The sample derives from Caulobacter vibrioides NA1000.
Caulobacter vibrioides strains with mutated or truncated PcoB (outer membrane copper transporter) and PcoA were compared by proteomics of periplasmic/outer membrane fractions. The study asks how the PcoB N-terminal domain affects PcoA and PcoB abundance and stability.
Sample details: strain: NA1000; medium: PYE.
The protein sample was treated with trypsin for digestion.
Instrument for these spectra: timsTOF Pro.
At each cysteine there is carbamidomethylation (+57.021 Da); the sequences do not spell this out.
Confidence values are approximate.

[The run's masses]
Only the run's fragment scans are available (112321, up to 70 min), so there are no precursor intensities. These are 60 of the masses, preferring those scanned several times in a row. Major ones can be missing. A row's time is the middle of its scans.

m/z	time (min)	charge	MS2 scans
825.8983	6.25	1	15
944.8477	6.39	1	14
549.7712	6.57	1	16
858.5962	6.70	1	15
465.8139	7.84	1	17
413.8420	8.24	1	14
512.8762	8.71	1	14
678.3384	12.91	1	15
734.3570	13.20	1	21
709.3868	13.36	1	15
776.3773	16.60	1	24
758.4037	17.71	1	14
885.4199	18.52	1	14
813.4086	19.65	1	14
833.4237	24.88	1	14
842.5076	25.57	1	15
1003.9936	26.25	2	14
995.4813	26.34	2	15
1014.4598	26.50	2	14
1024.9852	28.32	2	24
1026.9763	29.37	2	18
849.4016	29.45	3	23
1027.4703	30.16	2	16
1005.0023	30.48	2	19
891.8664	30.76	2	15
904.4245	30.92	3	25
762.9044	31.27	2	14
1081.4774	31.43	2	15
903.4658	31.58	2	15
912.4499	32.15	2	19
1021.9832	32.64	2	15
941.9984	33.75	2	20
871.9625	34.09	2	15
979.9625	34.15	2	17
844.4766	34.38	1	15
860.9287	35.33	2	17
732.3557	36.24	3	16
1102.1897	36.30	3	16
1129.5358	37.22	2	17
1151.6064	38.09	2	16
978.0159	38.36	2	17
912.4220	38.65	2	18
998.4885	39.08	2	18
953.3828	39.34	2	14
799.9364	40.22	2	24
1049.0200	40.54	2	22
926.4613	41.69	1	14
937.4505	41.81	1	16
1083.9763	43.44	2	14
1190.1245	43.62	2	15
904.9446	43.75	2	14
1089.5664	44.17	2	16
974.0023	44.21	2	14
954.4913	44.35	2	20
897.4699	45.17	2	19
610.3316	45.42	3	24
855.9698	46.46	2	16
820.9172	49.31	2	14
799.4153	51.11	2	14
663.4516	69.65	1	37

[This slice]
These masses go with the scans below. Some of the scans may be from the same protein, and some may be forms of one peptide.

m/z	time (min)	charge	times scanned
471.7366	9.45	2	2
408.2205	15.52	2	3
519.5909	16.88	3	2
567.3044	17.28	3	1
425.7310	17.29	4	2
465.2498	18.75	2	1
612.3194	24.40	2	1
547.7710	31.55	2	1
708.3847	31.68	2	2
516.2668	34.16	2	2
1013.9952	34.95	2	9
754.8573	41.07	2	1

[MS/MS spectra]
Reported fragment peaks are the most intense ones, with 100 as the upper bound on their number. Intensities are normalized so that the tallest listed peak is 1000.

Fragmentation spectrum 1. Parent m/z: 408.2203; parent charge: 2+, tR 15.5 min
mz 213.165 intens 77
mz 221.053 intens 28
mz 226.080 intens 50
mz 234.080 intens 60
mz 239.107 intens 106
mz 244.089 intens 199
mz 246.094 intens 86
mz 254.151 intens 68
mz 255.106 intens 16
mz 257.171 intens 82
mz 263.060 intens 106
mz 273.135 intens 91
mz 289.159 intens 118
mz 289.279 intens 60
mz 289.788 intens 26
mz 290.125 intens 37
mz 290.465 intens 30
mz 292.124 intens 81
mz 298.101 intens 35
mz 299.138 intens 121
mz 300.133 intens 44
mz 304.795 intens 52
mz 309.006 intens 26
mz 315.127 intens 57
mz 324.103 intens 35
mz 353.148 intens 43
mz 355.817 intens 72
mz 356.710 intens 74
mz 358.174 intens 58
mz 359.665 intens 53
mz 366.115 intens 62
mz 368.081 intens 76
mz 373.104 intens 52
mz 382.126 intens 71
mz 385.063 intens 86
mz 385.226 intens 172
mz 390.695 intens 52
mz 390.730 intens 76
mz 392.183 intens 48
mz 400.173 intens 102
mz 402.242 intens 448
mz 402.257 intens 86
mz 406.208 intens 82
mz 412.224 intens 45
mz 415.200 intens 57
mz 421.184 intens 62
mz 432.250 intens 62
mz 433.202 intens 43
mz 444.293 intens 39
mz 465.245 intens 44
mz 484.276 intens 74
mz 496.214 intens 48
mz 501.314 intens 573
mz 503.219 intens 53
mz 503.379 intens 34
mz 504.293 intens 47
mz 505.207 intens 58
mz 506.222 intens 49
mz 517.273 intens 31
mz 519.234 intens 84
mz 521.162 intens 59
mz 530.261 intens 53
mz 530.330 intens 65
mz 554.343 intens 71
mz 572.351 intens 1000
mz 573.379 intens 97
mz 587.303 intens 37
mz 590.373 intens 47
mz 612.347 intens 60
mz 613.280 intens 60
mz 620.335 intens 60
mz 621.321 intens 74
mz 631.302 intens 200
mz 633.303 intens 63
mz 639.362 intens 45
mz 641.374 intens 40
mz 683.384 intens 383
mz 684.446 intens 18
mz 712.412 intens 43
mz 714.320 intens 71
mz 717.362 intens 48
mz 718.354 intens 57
Fragment annotation: 226.080 [b2-H2O], 244.089 [b2], 289.159 [y2], 298.101 [b3-NH3], 315.127 [b3], 385.226 [y3-NH3], 402.242 [y3], 484.276 [y4-NH3], 501.314 [y4], 572.351 [y5], 683.384 [y6-NH3]
Match: DQAVINR
ID confidence: good, 85%
Could also be: none

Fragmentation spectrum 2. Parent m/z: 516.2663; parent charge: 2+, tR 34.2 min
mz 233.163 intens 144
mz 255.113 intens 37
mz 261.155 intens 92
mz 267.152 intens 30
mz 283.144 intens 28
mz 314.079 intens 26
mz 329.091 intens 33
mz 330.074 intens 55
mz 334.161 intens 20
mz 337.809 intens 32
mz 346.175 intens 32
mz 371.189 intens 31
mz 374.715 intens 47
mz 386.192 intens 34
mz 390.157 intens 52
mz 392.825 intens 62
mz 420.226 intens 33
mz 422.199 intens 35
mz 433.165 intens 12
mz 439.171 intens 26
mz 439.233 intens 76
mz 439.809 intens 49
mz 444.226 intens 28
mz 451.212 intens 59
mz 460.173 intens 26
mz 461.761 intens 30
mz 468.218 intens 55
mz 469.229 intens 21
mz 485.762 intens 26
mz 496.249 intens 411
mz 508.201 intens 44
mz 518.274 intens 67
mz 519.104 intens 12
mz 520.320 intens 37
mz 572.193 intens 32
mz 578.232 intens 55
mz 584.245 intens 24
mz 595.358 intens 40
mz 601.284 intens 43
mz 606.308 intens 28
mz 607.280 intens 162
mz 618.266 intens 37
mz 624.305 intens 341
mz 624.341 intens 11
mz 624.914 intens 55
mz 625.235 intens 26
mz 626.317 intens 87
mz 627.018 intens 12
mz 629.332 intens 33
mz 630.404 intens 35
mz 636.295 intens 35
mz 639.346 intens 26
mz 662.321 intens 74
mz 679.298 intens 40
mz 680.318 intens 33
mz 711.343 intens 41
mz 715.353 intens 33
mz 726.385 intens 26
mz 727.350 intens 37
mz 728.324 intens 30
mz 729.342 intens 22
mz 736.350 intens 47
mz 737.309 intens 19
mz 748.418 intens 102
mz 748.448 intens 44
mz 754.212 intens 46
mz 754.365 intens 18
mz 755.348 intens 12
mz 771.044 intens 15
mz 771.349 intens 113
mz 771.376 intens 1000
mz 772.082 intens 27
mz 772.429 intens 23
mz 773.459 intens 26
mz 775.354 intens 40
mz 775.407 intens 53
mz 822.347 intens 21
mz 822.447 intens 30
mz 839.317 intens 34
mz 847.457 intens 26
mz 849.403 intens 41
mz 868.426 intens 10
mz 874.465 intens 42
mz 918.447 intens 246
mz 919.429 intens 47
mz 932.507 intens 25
Fragment annotation: 233.163 [a2], 261.155 [b2], 386.192 [y6(2+)], 422.199 [y3-NH3], 439.233 [y3], 451.212 [y7-NH3(2+)], 496.249 [y4], 518.274 [b4-H2O], 606.308 [y5-H2O], 607.280 [y5-NH3], 624.305 [y5], 754.365 [y6-NH3], 771.376 [y6], 918.447 [y7]
Match: LFFQGYTR
ID confidence: firm, 99%
Could also be: none

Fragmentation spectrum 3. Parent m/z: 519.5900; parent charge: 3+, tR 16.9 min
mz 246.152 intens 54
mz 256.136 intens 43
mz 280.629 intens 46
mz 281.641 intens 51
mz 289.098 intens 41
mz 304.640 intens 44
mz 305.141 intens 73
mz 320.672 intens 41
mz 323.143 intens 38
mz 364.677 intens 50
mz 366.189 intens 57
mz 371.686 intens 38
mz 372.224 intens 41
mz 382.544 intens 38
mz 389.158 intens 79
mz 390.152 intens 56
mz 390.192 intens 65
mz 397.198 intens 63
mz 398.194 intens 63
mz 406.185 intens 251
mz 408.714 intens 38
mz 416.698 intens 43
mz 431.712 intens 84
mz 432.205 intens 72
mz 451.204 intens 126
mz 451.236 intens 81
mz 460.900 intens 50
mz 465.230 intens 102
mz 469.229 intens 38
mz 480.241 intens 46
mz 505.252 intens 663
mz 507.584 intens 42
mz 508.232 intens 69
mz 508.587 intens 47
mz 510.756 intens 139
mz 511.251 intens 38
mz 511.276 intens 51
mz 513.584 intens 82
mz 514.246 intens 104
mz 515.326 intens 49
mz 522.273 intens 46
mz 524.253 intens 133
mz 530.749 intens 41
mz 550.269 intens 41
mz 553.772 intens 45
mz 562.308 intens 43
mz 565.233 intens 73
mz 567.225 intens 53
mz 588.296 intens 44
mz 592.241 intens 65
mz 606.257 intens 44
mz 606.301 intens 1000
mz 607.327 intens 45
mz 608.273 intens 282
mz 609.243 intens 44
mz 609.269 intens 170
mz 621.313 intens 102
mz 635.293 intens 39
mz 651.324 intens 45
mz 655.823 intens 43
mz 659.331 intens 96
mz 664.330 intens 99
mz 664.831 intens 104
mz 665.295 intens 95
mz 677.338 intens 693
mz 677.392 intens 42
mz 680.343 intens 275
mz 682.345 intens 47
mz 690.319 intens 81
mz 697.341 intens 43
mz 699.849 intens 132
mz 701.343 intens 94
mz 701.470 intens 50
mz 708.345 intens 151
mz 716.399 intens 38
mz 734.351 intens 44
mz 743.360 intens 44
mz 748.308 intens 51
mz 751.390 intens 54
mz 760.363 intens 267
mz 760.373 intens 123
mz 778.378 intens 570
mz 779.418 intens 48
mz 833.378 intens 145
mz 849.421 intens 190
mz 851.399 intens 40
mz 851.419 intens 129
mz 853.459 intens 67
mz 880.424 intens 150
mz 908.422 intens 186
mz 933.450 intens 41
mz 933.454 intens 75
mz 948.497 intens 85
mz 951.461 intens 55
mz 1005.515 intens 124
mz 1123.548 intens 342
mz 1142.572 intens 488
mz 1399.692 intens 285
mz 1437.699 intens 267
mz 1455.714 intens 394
Fragment annotation: 246.152 [y2], 305.141 [b7(2+)], 323.143 [internal GQH], 389.158 [y3-NH3], 390.192 [b9(2+)], 406.185 [y3], 416.698 [y8-NH3(2+)], 431.712 [b10-H2O(2+)], 432.205 [b10-NH3(2+)], 505.252 [y4], 513.584 [parent-H2O(3+)], 588.296 [y5-H2O], 592.241 [b7-NH3], 606.301 [y5], 609.269 [b7], 655.823 [y13-NH3(2+)], 659.331 [y6-H2O], 664.330 [y13(2+)], 664.831 [y13(2+) M+1], 677.338 [y6], 680.343 [a8], 690.319 [b8-H2O], 699.849 [y14(2+)], 708.345 [b8], 760.373 [y7-H2O], 778.378 [y7], 849.421 [y8], 880.424 [b10], 933.454 [b11-H2O], 948.497 [y9], 951.461 [b11], 1005.515 [y10], 1142.572 [y11], 1437.699 [y15-H2O], 1455.714 [y15]
Match: TGAGQHGVATATVCAR
ID confidence: firm, 99%
Could also be: none

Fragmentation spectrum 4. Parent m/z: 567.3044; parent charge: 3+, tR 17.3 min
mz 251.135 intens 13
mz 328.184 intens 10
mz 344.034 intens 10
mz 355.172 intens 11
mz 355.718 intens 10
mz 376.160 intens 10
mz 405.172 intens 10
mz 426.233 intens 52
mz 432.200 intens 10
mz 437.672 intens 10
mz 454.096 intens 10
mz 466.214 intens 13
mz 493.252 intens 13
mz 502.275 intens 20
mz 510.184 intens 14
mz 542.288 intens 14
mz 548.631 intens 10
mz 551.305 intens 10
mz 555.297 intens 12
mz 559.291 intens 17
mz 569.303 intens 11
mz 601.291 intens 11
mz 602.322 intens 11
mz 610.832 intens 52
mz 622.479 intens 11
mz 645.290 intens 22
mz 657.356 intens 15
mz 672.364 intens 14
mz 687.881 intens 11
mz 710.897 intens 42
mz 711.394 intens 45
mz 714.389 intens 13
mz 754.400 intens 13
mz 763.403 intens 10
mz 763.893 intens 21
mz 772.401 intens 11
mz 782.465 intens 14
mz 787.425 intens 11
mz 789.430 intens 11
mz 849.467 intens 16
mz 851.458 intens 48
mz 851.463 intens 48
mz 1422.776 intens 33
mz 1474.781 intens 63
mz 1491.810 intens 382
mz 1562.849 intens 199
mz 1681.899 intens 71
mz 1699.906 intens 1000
Fragment annotation: 426.233 [b9(2+)], 466.214 [y4-NH3], 602.322 [y12-NH3(2+)], 610.832 [y12(2+)], 710.897 [y14(2+)], 711.394 [y14(2+) M+1], 754.400 [b16-H2O(2+)], 763.403 [b16(2+)], 849.467 [y8], 851.458 [b9], 1474.781 [y15-NH3], 1491.810 [y15], 1562.849 [y16], 1699.906 [parent]
Match: HAASLTGGRPGVLHGNR
ID confidence: good, 90%
Could also be: none

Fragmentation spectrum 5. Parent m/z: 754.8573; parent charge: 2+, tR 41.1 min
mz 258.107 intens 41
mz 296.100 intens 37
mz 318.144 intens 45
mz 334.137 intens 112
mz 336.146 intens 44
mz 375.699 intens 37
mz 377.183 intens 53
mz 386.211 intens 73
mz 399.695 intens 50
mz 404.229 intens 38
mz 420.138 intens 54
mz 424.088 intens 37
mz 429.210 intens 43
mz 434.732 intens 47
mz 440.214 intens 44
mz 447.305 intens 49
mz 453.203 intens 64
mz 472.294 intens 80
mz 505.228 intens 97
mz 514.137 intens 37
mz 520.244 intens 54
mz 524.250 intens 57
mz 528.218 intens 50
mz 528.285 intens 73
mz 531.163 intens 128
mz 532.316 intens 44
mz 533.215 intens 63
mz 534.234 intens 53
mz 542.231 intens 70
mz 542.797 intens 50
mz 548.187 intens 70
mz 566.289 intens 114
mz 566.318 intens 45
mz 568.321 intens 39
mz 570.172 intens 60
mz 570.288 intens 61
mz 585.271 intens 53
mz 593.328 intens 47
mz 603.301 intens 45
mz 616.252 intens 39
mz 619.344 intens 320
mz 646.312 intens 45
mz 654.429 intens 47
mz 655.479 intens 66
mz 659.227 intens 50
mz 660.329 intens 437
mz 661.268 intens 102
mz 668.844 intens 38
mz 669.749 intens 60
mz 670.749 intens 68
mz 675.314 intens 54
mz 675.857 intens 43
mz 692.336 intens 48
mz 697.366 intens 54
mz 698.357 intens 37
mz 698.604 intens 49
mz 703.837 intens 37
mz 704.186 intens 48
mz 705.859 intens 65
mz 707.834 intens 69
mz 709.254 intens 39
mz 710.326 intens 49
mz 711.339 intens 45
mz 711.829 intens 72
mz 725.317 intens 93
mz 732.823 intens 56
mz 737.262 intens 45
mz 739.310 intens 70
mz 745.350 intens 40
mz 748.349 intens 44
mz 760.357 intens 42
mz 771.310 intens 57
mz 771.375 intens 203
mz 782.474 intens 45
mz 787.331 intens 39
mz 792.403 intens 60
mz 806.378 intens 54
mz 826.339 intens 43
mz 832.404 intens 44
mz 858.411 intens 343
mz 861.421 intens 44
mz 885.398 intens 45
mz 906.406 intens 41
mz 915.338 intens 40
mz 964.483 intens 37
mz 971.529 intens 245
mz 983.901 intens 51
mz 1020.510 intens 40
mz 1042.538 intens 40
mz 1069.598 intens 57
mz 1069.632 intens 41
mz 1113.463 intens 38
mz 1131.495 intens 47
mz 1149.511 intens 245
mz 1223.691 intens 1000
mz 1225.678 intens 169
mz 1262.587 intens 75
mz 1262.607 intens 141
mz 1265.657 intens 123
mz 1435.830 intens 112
Fragment annotation: 619.344 [b5], 660.329 [y6], 1131.495 [y10], 1149.511 [b10], 1262.587 [b11]
Match: TYLLQDDDGQIID
ID confidence: tentative, 40%
Could also be: none

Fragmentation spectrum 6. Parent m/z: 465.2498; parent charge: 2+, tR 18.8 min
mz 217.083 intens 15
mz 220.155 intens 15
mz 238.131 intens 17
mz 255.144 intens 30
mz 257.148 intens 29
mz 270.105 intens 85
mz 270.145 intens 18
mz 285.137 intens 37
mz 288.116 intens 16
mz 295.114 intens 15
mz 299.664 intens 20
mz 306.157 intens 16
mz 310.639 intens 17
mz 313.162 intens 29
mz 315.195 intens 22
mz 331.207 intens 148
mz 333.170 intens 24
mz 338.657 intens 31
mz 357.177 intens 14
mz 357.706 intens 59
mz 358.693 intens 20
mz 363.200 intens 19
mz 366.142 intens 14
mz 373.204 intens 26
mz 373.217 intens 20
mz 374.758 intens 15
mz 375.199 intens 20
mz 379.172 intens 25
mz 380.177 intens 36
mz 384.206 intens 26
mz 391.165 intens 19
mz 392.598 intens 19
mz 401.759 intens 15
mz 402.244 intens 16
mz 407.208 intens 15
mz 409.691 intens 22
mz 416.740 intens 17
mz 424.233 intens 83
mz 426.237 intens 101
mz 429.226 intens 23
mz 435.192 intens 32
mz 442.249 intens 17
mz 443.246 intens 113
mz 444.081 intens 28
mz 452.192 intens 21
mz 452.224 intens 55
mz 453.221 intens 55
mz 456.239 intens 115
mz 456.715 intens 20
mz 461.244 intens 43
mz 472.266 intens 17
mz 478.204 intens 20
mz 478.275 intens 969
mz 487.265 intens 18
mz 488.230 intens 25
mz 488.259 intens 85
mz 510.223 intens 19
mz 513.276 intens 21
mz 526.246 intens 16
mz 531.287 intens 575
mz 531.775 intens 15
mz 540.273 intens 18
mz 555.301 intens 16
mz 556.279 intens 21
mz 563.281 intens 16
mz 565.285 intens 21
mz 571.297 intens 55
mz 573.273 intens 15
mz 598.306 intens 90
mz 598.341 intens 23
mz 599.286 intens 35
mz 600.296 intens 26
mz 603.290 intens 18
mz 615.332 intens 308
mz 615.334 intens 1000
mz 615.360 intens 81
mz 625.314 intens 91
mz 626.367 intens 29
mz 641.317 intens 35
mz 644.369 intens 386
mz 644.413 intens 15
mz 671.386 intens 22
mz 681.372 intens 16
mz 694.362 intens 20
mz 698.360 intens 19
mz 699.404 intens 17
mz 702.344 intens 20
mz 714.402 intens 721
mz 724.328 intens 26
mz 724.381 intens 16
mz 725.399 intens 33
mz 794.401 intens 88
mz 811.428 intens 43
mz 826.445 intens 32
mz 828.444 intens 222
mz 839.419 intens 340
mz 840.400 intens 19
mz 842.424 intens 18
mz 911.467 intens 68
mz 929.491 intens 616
Fragment annotation: 331.207 [y3], 357.706 [y6(2+)], 435.192 [b4-NH3], 452.224 [b4], 461.244 [y4-NH3], 478.275 [y4], 571.297 [a5], 598.306 [y5-NH3], 599.286 [b5], 615.334 [y5], 698.360 [b6], 714.402 [y6], 828.444 [y7], 929.491 [parent]
Match: TNVHFVGR
ID confidence: firm, 99%
Could also be: none

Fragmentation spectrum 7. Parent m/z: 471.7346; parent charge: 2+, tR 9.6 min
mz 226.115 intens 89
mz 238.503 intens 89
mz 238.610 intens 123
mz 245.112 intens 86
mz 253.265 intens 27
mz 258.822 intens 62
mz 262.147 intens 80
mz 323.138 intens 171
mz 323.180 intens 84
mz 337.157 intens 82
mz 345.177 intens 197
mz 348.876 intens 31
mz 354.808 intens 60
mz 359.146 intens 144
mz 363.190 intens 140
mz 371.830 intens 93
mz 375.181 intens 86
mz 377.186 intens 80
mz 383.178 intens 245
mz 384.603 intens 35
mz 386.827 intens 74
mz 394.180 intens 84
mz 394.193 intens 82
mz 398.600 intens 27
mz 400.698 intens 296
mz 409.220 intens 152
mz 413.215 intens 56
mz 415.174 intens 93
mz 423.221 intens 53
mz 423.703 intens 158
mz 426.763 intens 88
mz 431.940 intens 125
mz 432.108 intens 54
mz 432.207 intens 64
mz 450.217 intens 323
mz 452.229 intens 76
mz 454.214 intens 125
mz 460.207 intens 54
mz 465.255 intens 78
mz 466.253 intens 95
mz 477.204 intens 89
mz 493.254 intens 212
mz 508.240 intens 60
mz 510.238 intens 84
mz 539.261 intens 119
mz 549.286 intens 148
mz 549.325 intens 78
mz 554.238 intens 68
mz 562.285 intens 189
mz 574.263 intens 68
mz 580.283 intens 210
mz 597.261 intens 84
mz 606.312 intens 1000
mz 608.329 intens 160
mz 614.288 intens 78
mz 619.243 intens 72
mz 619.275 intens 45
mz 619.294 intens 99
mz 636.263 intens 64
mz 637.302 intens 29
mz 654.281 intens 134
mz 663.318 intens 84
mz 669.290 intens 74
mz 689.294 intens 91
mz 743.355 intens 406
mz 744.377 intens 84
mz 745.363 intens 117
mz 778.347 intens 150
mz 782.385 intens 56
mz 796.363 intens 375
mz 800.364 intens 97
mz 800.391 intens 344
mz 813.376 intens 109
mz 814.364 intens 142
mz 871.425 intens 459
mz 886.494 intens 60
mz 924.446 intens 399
Fragment annotation: 245.112 [y2-NH3], 337.157 [b4], 345.177 [y3-H2O], 363.190 [y3], 394.180 [b5], 400.698 [y8(2+)], 432.207 [y4-H2O], 450.217 [y4], 465.255 [a6], 493.254 [b6], 549.286 [y5], 580.283 [b7], 606.312 [y6], 663.318 [b8-H2O], 743.355 [y7], 778.347 [b9-H2O], 782.385 [y8-H2O], 796.363 [b9], 800.391 [y8], 871.425 [y9]
Match: AAGHGVSTDK
ID confidence: firm, 99%
Could also be: none

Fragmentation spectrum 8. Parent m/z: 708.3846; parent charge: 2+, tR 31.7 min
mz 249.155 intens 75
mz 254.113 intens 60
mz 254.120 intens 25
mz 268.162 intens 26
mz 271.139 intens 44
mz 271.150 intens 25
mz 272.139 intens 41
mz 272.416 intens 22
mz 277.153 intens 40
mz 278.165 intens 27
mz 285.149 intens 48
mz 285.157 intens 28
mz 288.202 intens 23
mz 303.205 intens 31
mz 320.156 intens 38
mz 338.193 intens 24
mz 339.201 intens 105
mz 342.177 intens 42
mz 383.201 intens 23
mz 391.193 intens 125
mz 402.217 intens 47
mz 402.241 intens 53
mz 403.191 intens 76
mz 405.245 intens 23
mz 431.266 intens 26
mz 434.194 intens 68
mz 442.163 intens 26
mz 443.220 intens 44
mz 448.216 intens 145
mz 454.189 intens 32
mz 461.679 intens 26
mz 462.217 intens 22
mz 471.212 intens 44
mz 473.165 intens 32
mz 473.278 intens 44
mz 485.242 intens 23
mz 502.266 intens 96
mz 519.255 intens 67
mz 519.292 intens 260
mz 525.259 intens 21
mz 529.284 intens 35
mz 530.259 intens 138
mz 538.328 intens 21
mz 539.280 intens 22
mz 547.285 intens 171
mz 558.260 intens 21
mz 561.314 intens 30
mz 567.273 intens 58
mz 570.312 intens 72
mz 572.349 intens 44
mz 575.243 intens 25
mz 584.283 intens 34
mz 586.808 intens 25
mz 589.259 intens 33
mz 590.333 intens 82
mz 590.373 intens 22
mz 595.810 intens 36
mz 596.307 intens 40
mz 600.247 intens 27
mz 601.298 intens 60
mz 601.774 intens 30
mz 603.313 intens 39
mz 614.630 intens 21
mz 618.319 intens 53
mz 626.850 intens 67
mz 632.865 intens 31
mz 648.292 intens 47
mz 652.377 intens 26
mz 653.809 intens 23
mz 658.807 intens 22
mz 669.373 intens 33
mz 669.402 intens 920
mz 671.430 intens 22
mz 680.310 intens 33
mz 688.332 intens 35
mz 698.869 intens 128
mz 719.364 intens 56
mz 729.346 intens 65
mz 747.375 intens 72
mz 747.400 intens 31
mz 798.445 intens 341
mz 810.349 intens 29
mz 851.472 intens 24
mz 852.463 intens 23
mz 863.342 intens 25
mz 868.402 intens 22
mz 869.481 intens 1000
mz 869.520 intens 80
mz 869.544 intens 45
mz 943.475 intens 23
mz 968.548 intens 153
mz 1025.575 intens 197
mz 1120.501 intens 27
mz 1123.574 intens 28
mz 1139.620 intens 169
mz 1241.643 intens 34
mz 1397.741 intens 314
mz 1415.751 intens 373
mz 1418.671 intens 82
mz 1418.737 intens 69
Fragment annotation: 268.162 [internal PVA], 271.139 [internal NGV], 277.153 [b2], 285.157 [internal LNG], 288.202 [y2], 342.177 [internal NGVA], 391.193 [b3], 402.241 [y3], 448.216 [b4], 473.278 [y4], 519.292 [a5], 529.284 [b5-H2O], 530.259 [b5-NH3], 547.285 [b5], 561.314 [y11-H2O(2+)], 570.312 [y11(2+)], 572.349 [y5], 601.298 [b6-NH3], 618.319 [b6], 626.850 [y12(2+)], 652.377 [y6-NH3], 669.402 [y6], 719.364 [a7], 729.346 [b7-H2O], 747.375 [b7], 798.445 [y7], 851.472 [y8-H2O], 852.463 [y8-NH3], 869.481 [y8], 943.475 [b9], 968.548 [y9], 1025.575 [y10], 1139.620 [y11], 1241.643 [b12], 1415.751 [parent]
Match: YLNGVAEPVANIR
ID confidence: firm, 99%
Could also be: none

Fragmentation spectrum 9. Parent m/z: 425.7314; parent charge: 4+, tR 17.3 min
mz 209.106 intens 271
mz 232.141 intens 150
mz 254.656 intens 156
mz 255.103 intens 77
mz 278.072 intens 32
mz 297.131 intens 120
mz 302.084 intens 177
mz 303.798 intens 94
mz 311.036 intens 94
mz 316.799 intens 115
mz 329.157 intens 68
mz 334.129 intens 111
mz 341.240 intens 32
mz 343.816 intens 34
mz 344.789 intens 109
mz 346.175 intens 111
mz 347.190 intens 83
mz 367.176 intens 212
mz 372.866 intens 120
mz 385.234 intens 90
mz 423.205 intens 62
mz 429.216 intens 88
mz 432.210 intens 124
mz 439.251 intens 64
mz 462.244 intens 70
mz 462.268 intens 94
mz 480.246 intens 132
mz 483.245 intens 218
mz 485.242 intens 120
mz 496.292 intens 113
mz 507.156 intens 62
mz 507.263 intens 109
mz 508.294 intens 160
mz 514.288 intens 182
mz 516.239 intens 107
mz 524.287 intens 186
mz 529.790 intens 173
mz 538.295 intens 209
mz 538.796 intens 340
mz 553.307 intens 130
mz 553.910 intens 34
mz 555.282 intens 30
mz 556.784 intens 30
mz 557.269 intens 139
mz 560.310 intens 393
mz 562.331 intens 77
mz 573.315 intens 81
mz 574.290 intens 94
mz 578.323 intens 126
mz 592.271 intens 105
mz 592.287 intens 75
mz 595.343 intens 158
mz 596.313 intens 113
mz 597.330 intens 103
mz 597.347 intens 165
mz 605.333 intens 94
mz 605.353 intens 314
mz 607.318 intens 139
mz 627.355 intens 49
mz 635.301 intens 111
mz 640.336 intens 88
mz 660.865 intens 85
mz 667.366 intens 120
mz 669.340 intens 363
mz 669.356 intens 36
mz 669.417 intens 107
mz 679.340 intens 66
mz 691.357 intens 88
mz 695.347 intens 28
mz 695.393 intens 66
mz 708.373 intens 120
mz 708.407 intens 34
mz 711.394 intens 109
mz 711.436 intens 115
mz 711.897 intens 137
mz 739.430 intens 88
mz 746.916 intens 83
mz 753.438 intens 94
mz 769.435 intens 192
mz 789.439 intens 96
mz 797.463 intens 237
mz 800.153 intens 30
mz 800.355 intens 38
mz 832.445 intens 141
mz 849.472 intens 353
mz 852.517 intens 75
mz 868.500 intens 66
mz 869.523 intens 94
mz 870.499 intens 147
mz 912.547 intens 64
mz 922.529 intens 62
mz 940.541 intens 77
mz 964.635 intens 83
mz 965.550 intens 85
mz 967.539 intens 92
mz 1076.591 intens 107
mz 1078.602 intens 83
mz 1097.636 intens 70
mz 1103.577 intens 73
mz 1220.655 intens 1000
Fragment annotation: 209.106 [b2], 329.157 [y3-NH3], 367.176 [b4], 462.244 [b5-H2O], 483.245 [y4], 560.310 [y11(2+)], 667.366 [y13(2+)], 669.356 [b14-NH3(2+)], 695.347 [b8], 695.393 [y6], 832.445 [y8-NH3], 849.472 [y8], 1220.655 [y12]
Match: HAASLTGGRPGVLHGNR
ID confidence: firm, 99%
Could also be: none

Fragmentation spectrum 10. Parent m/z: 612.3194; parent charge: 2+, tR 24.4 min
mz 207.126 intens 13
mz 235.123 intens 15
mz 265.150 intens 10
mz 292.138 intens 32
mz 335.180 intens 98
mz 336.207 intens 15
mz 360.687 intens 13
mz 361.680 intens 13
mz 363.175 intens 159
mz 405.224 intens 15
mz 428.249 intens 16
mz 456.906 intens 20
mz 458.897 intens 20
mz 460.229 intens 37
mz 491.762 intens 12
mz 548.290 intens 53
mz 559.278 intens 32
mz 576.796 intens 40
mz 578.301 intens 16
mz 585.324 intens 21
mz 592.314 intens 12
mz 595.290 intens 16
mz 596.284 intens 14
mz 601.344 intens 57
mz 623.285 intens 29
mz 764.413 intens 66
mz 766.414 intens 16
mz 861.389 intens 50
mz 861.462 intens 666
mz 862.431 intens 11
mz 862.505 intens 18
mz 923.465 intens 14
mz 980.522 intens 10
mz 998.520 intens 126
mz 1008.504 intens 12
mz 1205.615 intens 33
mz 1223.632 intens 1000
Fragment annotation: 292.138 [internal GPH], 335.180 [a4], 363.175 [b4], 405.224 [y3], 460.229 [b5], 548.290 [y9(2+)], 576.796 [y10(2+)], 601.344 [y5], 623.285 [b6], 764.413 [y6], 861.462 [y7], 998.520 [y8], 1223.632 [parent]
Match: AGPHPYPVMVR
ID confidence: firm, 99%
Could also be: none

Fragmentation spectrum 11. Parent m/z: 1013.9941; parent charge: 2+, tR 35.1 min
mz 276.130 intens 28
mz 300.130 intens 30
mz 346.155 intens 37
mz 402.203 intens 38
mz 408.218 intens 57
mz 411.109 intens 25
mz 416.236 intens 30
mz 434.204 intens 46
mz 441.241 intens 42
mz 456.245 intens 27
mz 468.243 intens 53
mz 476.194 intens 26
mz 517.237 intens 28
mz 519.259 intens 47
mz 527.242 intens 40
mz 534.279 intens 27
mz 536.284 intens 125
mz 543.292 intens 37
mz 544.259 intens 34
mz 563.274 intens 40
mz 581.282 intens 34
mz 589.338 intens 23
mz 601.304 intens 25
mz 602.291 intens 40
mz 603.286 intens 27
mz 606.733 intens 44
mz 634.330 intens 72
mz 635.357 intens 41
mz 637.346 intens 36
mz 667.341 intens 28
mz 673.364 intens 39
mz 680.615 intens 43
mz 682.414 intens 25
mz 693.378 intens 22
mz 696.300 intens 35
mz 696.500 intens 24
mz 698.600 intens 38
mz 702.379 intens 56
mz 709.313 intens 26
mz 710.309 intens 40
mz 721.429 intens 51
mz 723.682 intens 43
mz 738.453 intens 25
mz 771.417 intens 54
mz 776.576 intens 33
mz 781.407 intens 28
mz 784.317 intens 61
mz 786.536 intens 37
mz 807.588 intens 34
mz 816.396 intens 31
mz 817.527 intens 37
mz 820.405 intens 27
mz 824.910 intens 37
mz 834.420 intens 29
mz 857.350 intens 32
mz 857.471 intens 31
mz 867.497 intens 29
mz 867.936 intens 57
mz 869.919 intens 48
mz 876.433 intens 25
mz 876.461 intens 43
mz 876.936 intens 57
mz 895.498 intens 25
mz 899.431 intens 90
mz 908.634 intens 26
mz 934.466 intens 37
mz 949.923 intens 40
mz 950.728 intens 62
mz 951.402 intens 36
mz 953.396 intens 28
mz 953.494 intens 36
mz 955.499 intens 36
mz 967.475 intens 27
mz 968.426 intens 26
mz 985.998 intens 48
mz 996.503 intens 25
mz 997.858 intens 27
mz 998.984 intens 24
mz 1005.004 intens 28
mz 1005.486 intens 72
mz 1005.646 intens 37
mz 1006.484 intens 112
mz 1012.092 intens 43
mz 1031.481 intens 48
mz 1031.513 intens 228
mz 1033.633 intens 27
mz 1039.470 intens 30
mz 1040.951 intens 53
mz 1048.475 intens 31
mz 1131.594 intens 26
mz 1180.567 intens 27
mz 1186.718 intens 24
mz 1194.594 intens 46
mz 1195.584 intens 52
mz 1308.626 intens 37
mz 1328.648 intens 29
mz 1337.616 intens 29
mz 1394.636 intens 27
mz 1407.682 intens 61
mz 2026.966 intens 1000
Fragment annotation: 276.130 [b2], 519.259 [b5], 536.284 [y4], 602.291 [b6-H2O], 603.286 [b6-NH3], 635.357 [y5], 816.396 [b8-NH3], 867.936 [y16-NH3(2+)], 876.433 [y16(2+)], 934.466 [y8], 1005.004 [parent-H2O(2+)], 1005.486 [parent-NH3(2+)], 1031.513 [y9], 1180.567 [b11], 1194.594 [y10], 1308.626 [y11], 1407.682 [y12]
Match: FQSVGTVNYPSPDVPYTR
ID confidence: firm, 99%
Could also be: none

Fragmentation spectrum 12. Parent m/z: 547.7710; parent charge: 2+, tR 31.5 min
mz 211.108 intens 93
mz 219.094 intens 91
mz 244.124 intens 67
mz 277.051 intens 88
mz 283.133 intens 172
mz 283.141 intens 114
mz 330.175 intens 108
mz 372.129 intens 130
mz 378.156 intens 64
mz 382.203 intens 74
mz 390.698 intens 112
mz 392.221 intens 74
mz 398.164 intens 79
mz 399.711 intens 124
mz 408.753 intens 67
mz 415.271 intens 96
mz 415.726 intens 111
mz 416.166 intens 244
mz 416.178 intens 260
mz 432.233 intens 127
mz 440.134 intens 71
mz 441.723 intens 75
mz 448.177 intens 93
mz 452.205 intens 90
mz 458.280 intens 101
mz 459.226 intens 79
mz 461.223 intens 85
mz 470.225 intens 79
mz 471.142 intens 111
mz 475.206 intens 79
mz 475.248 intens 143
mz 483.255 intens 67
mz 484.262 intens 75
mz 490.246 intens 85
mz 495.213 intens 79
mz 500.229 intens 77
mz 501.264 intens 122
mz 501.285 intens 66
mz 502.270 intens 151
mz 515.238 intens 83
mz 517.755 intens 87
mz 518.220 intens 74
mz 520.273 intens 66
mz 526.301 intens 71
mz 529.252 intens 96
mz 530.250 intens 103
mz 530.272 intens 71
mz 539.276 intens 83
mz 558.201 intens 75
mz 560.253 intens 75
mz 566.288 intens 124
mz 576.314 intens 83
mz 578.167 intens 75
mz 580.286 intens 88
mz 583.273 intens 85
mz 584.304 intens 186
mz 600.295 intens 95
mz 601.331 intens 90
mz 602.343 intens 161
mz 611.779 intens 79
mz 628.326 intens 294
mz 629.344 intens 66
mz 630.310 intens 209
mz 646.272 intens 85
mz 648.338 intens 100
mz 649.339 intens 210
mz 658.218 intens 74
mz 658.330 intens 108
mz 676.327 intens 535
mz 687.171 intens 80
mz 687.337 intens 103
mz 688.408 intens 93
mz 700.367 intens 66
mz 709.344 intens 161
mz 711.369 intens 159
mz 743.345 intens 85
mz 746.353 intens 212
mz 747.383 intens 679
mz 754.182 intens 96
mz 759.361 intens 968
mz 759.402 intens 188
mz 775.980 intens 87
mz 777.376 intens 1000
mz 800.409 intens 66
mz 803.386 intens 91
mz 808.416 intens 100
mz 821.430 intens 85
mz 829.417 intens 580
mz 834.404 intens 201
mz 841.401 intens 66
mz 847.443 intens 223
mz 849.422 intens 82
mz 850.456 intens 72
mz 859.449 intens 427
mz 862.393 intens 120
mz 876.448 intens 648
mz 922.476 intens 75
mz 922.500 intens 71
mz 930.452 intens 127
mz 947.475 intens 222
Fragment annotation: 219.094 [y2], 283.141 [b3-H2O], 398.164 [b4-H2O], 416.178 [b4], 501.264 [a5], 529.252 [b5], 566.288 [y5], 648.338 [a6], 658.330 [b6-H2O], 676.327 [b6], 759.361 [b7-H2O], 777.376 [b7], 876.448 [b8], 922.500 [y8], 930.452 [b9-NH3], 947.475 [b9]
Match: GDKDIFTVAE
ID confidence: firm, 99%
Could also be: none

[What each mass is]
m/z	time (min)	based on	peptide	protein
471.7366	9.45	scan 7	AAGHGVSTDK	trpB
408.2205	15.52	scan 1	DQAVINR	Dihydroorotate dehydrogenase (quinone) (A0A0H3C744)
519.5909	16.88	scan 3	TGAGQHGVATATVCAR	trpB
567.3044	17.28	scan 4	HAASLTGGRPGVLHGNR	trpB
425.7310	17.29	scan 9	HAASLTGGRPGVLHGNR	trpB
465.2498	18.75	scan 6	TNVHFVGR	UDP-galactopyranose mutase (A0A0H3C4Q9)
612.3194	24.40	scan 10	AGPHPYPVMVR	trpB
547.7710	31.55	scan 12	GDKDIFTVAE	trpB
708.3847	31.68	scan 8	YLNGVAEPVANIR	UDP-galactopyranose mutase (A0A0H3C4Q9)
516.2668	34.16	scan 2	LFFQGYTR	UDP-galactopyranose mutase (A0A0H3C4Q9)
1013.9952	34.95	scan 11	FQSVGTVNYPSPDVPYTR	UDP-galactopyranose mutase (A0A0H3C4Q9)
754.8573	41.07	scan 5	TYLLQDDDGQIID (only a guess)	trpB, if the peptide is right

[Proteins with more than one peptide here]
- Scans 2, 6, 8 and 11: 4 peptides of UDP-galactopyranose mutase (CCNA_00465, A0A0H3C4Q9). These scans cover residues 124-136, 153-160, 268-285 and 337-344 of its 370 residues.
- Scans 3, 4, 7, 9, 10 and 12: 5 peptides of Tryptophan synthase beta chain (trpB, P12290). These scans cover residues 122-137, 204-214, 269-295 and 391-400 of its 406 residues. Scan 5 may belong here too.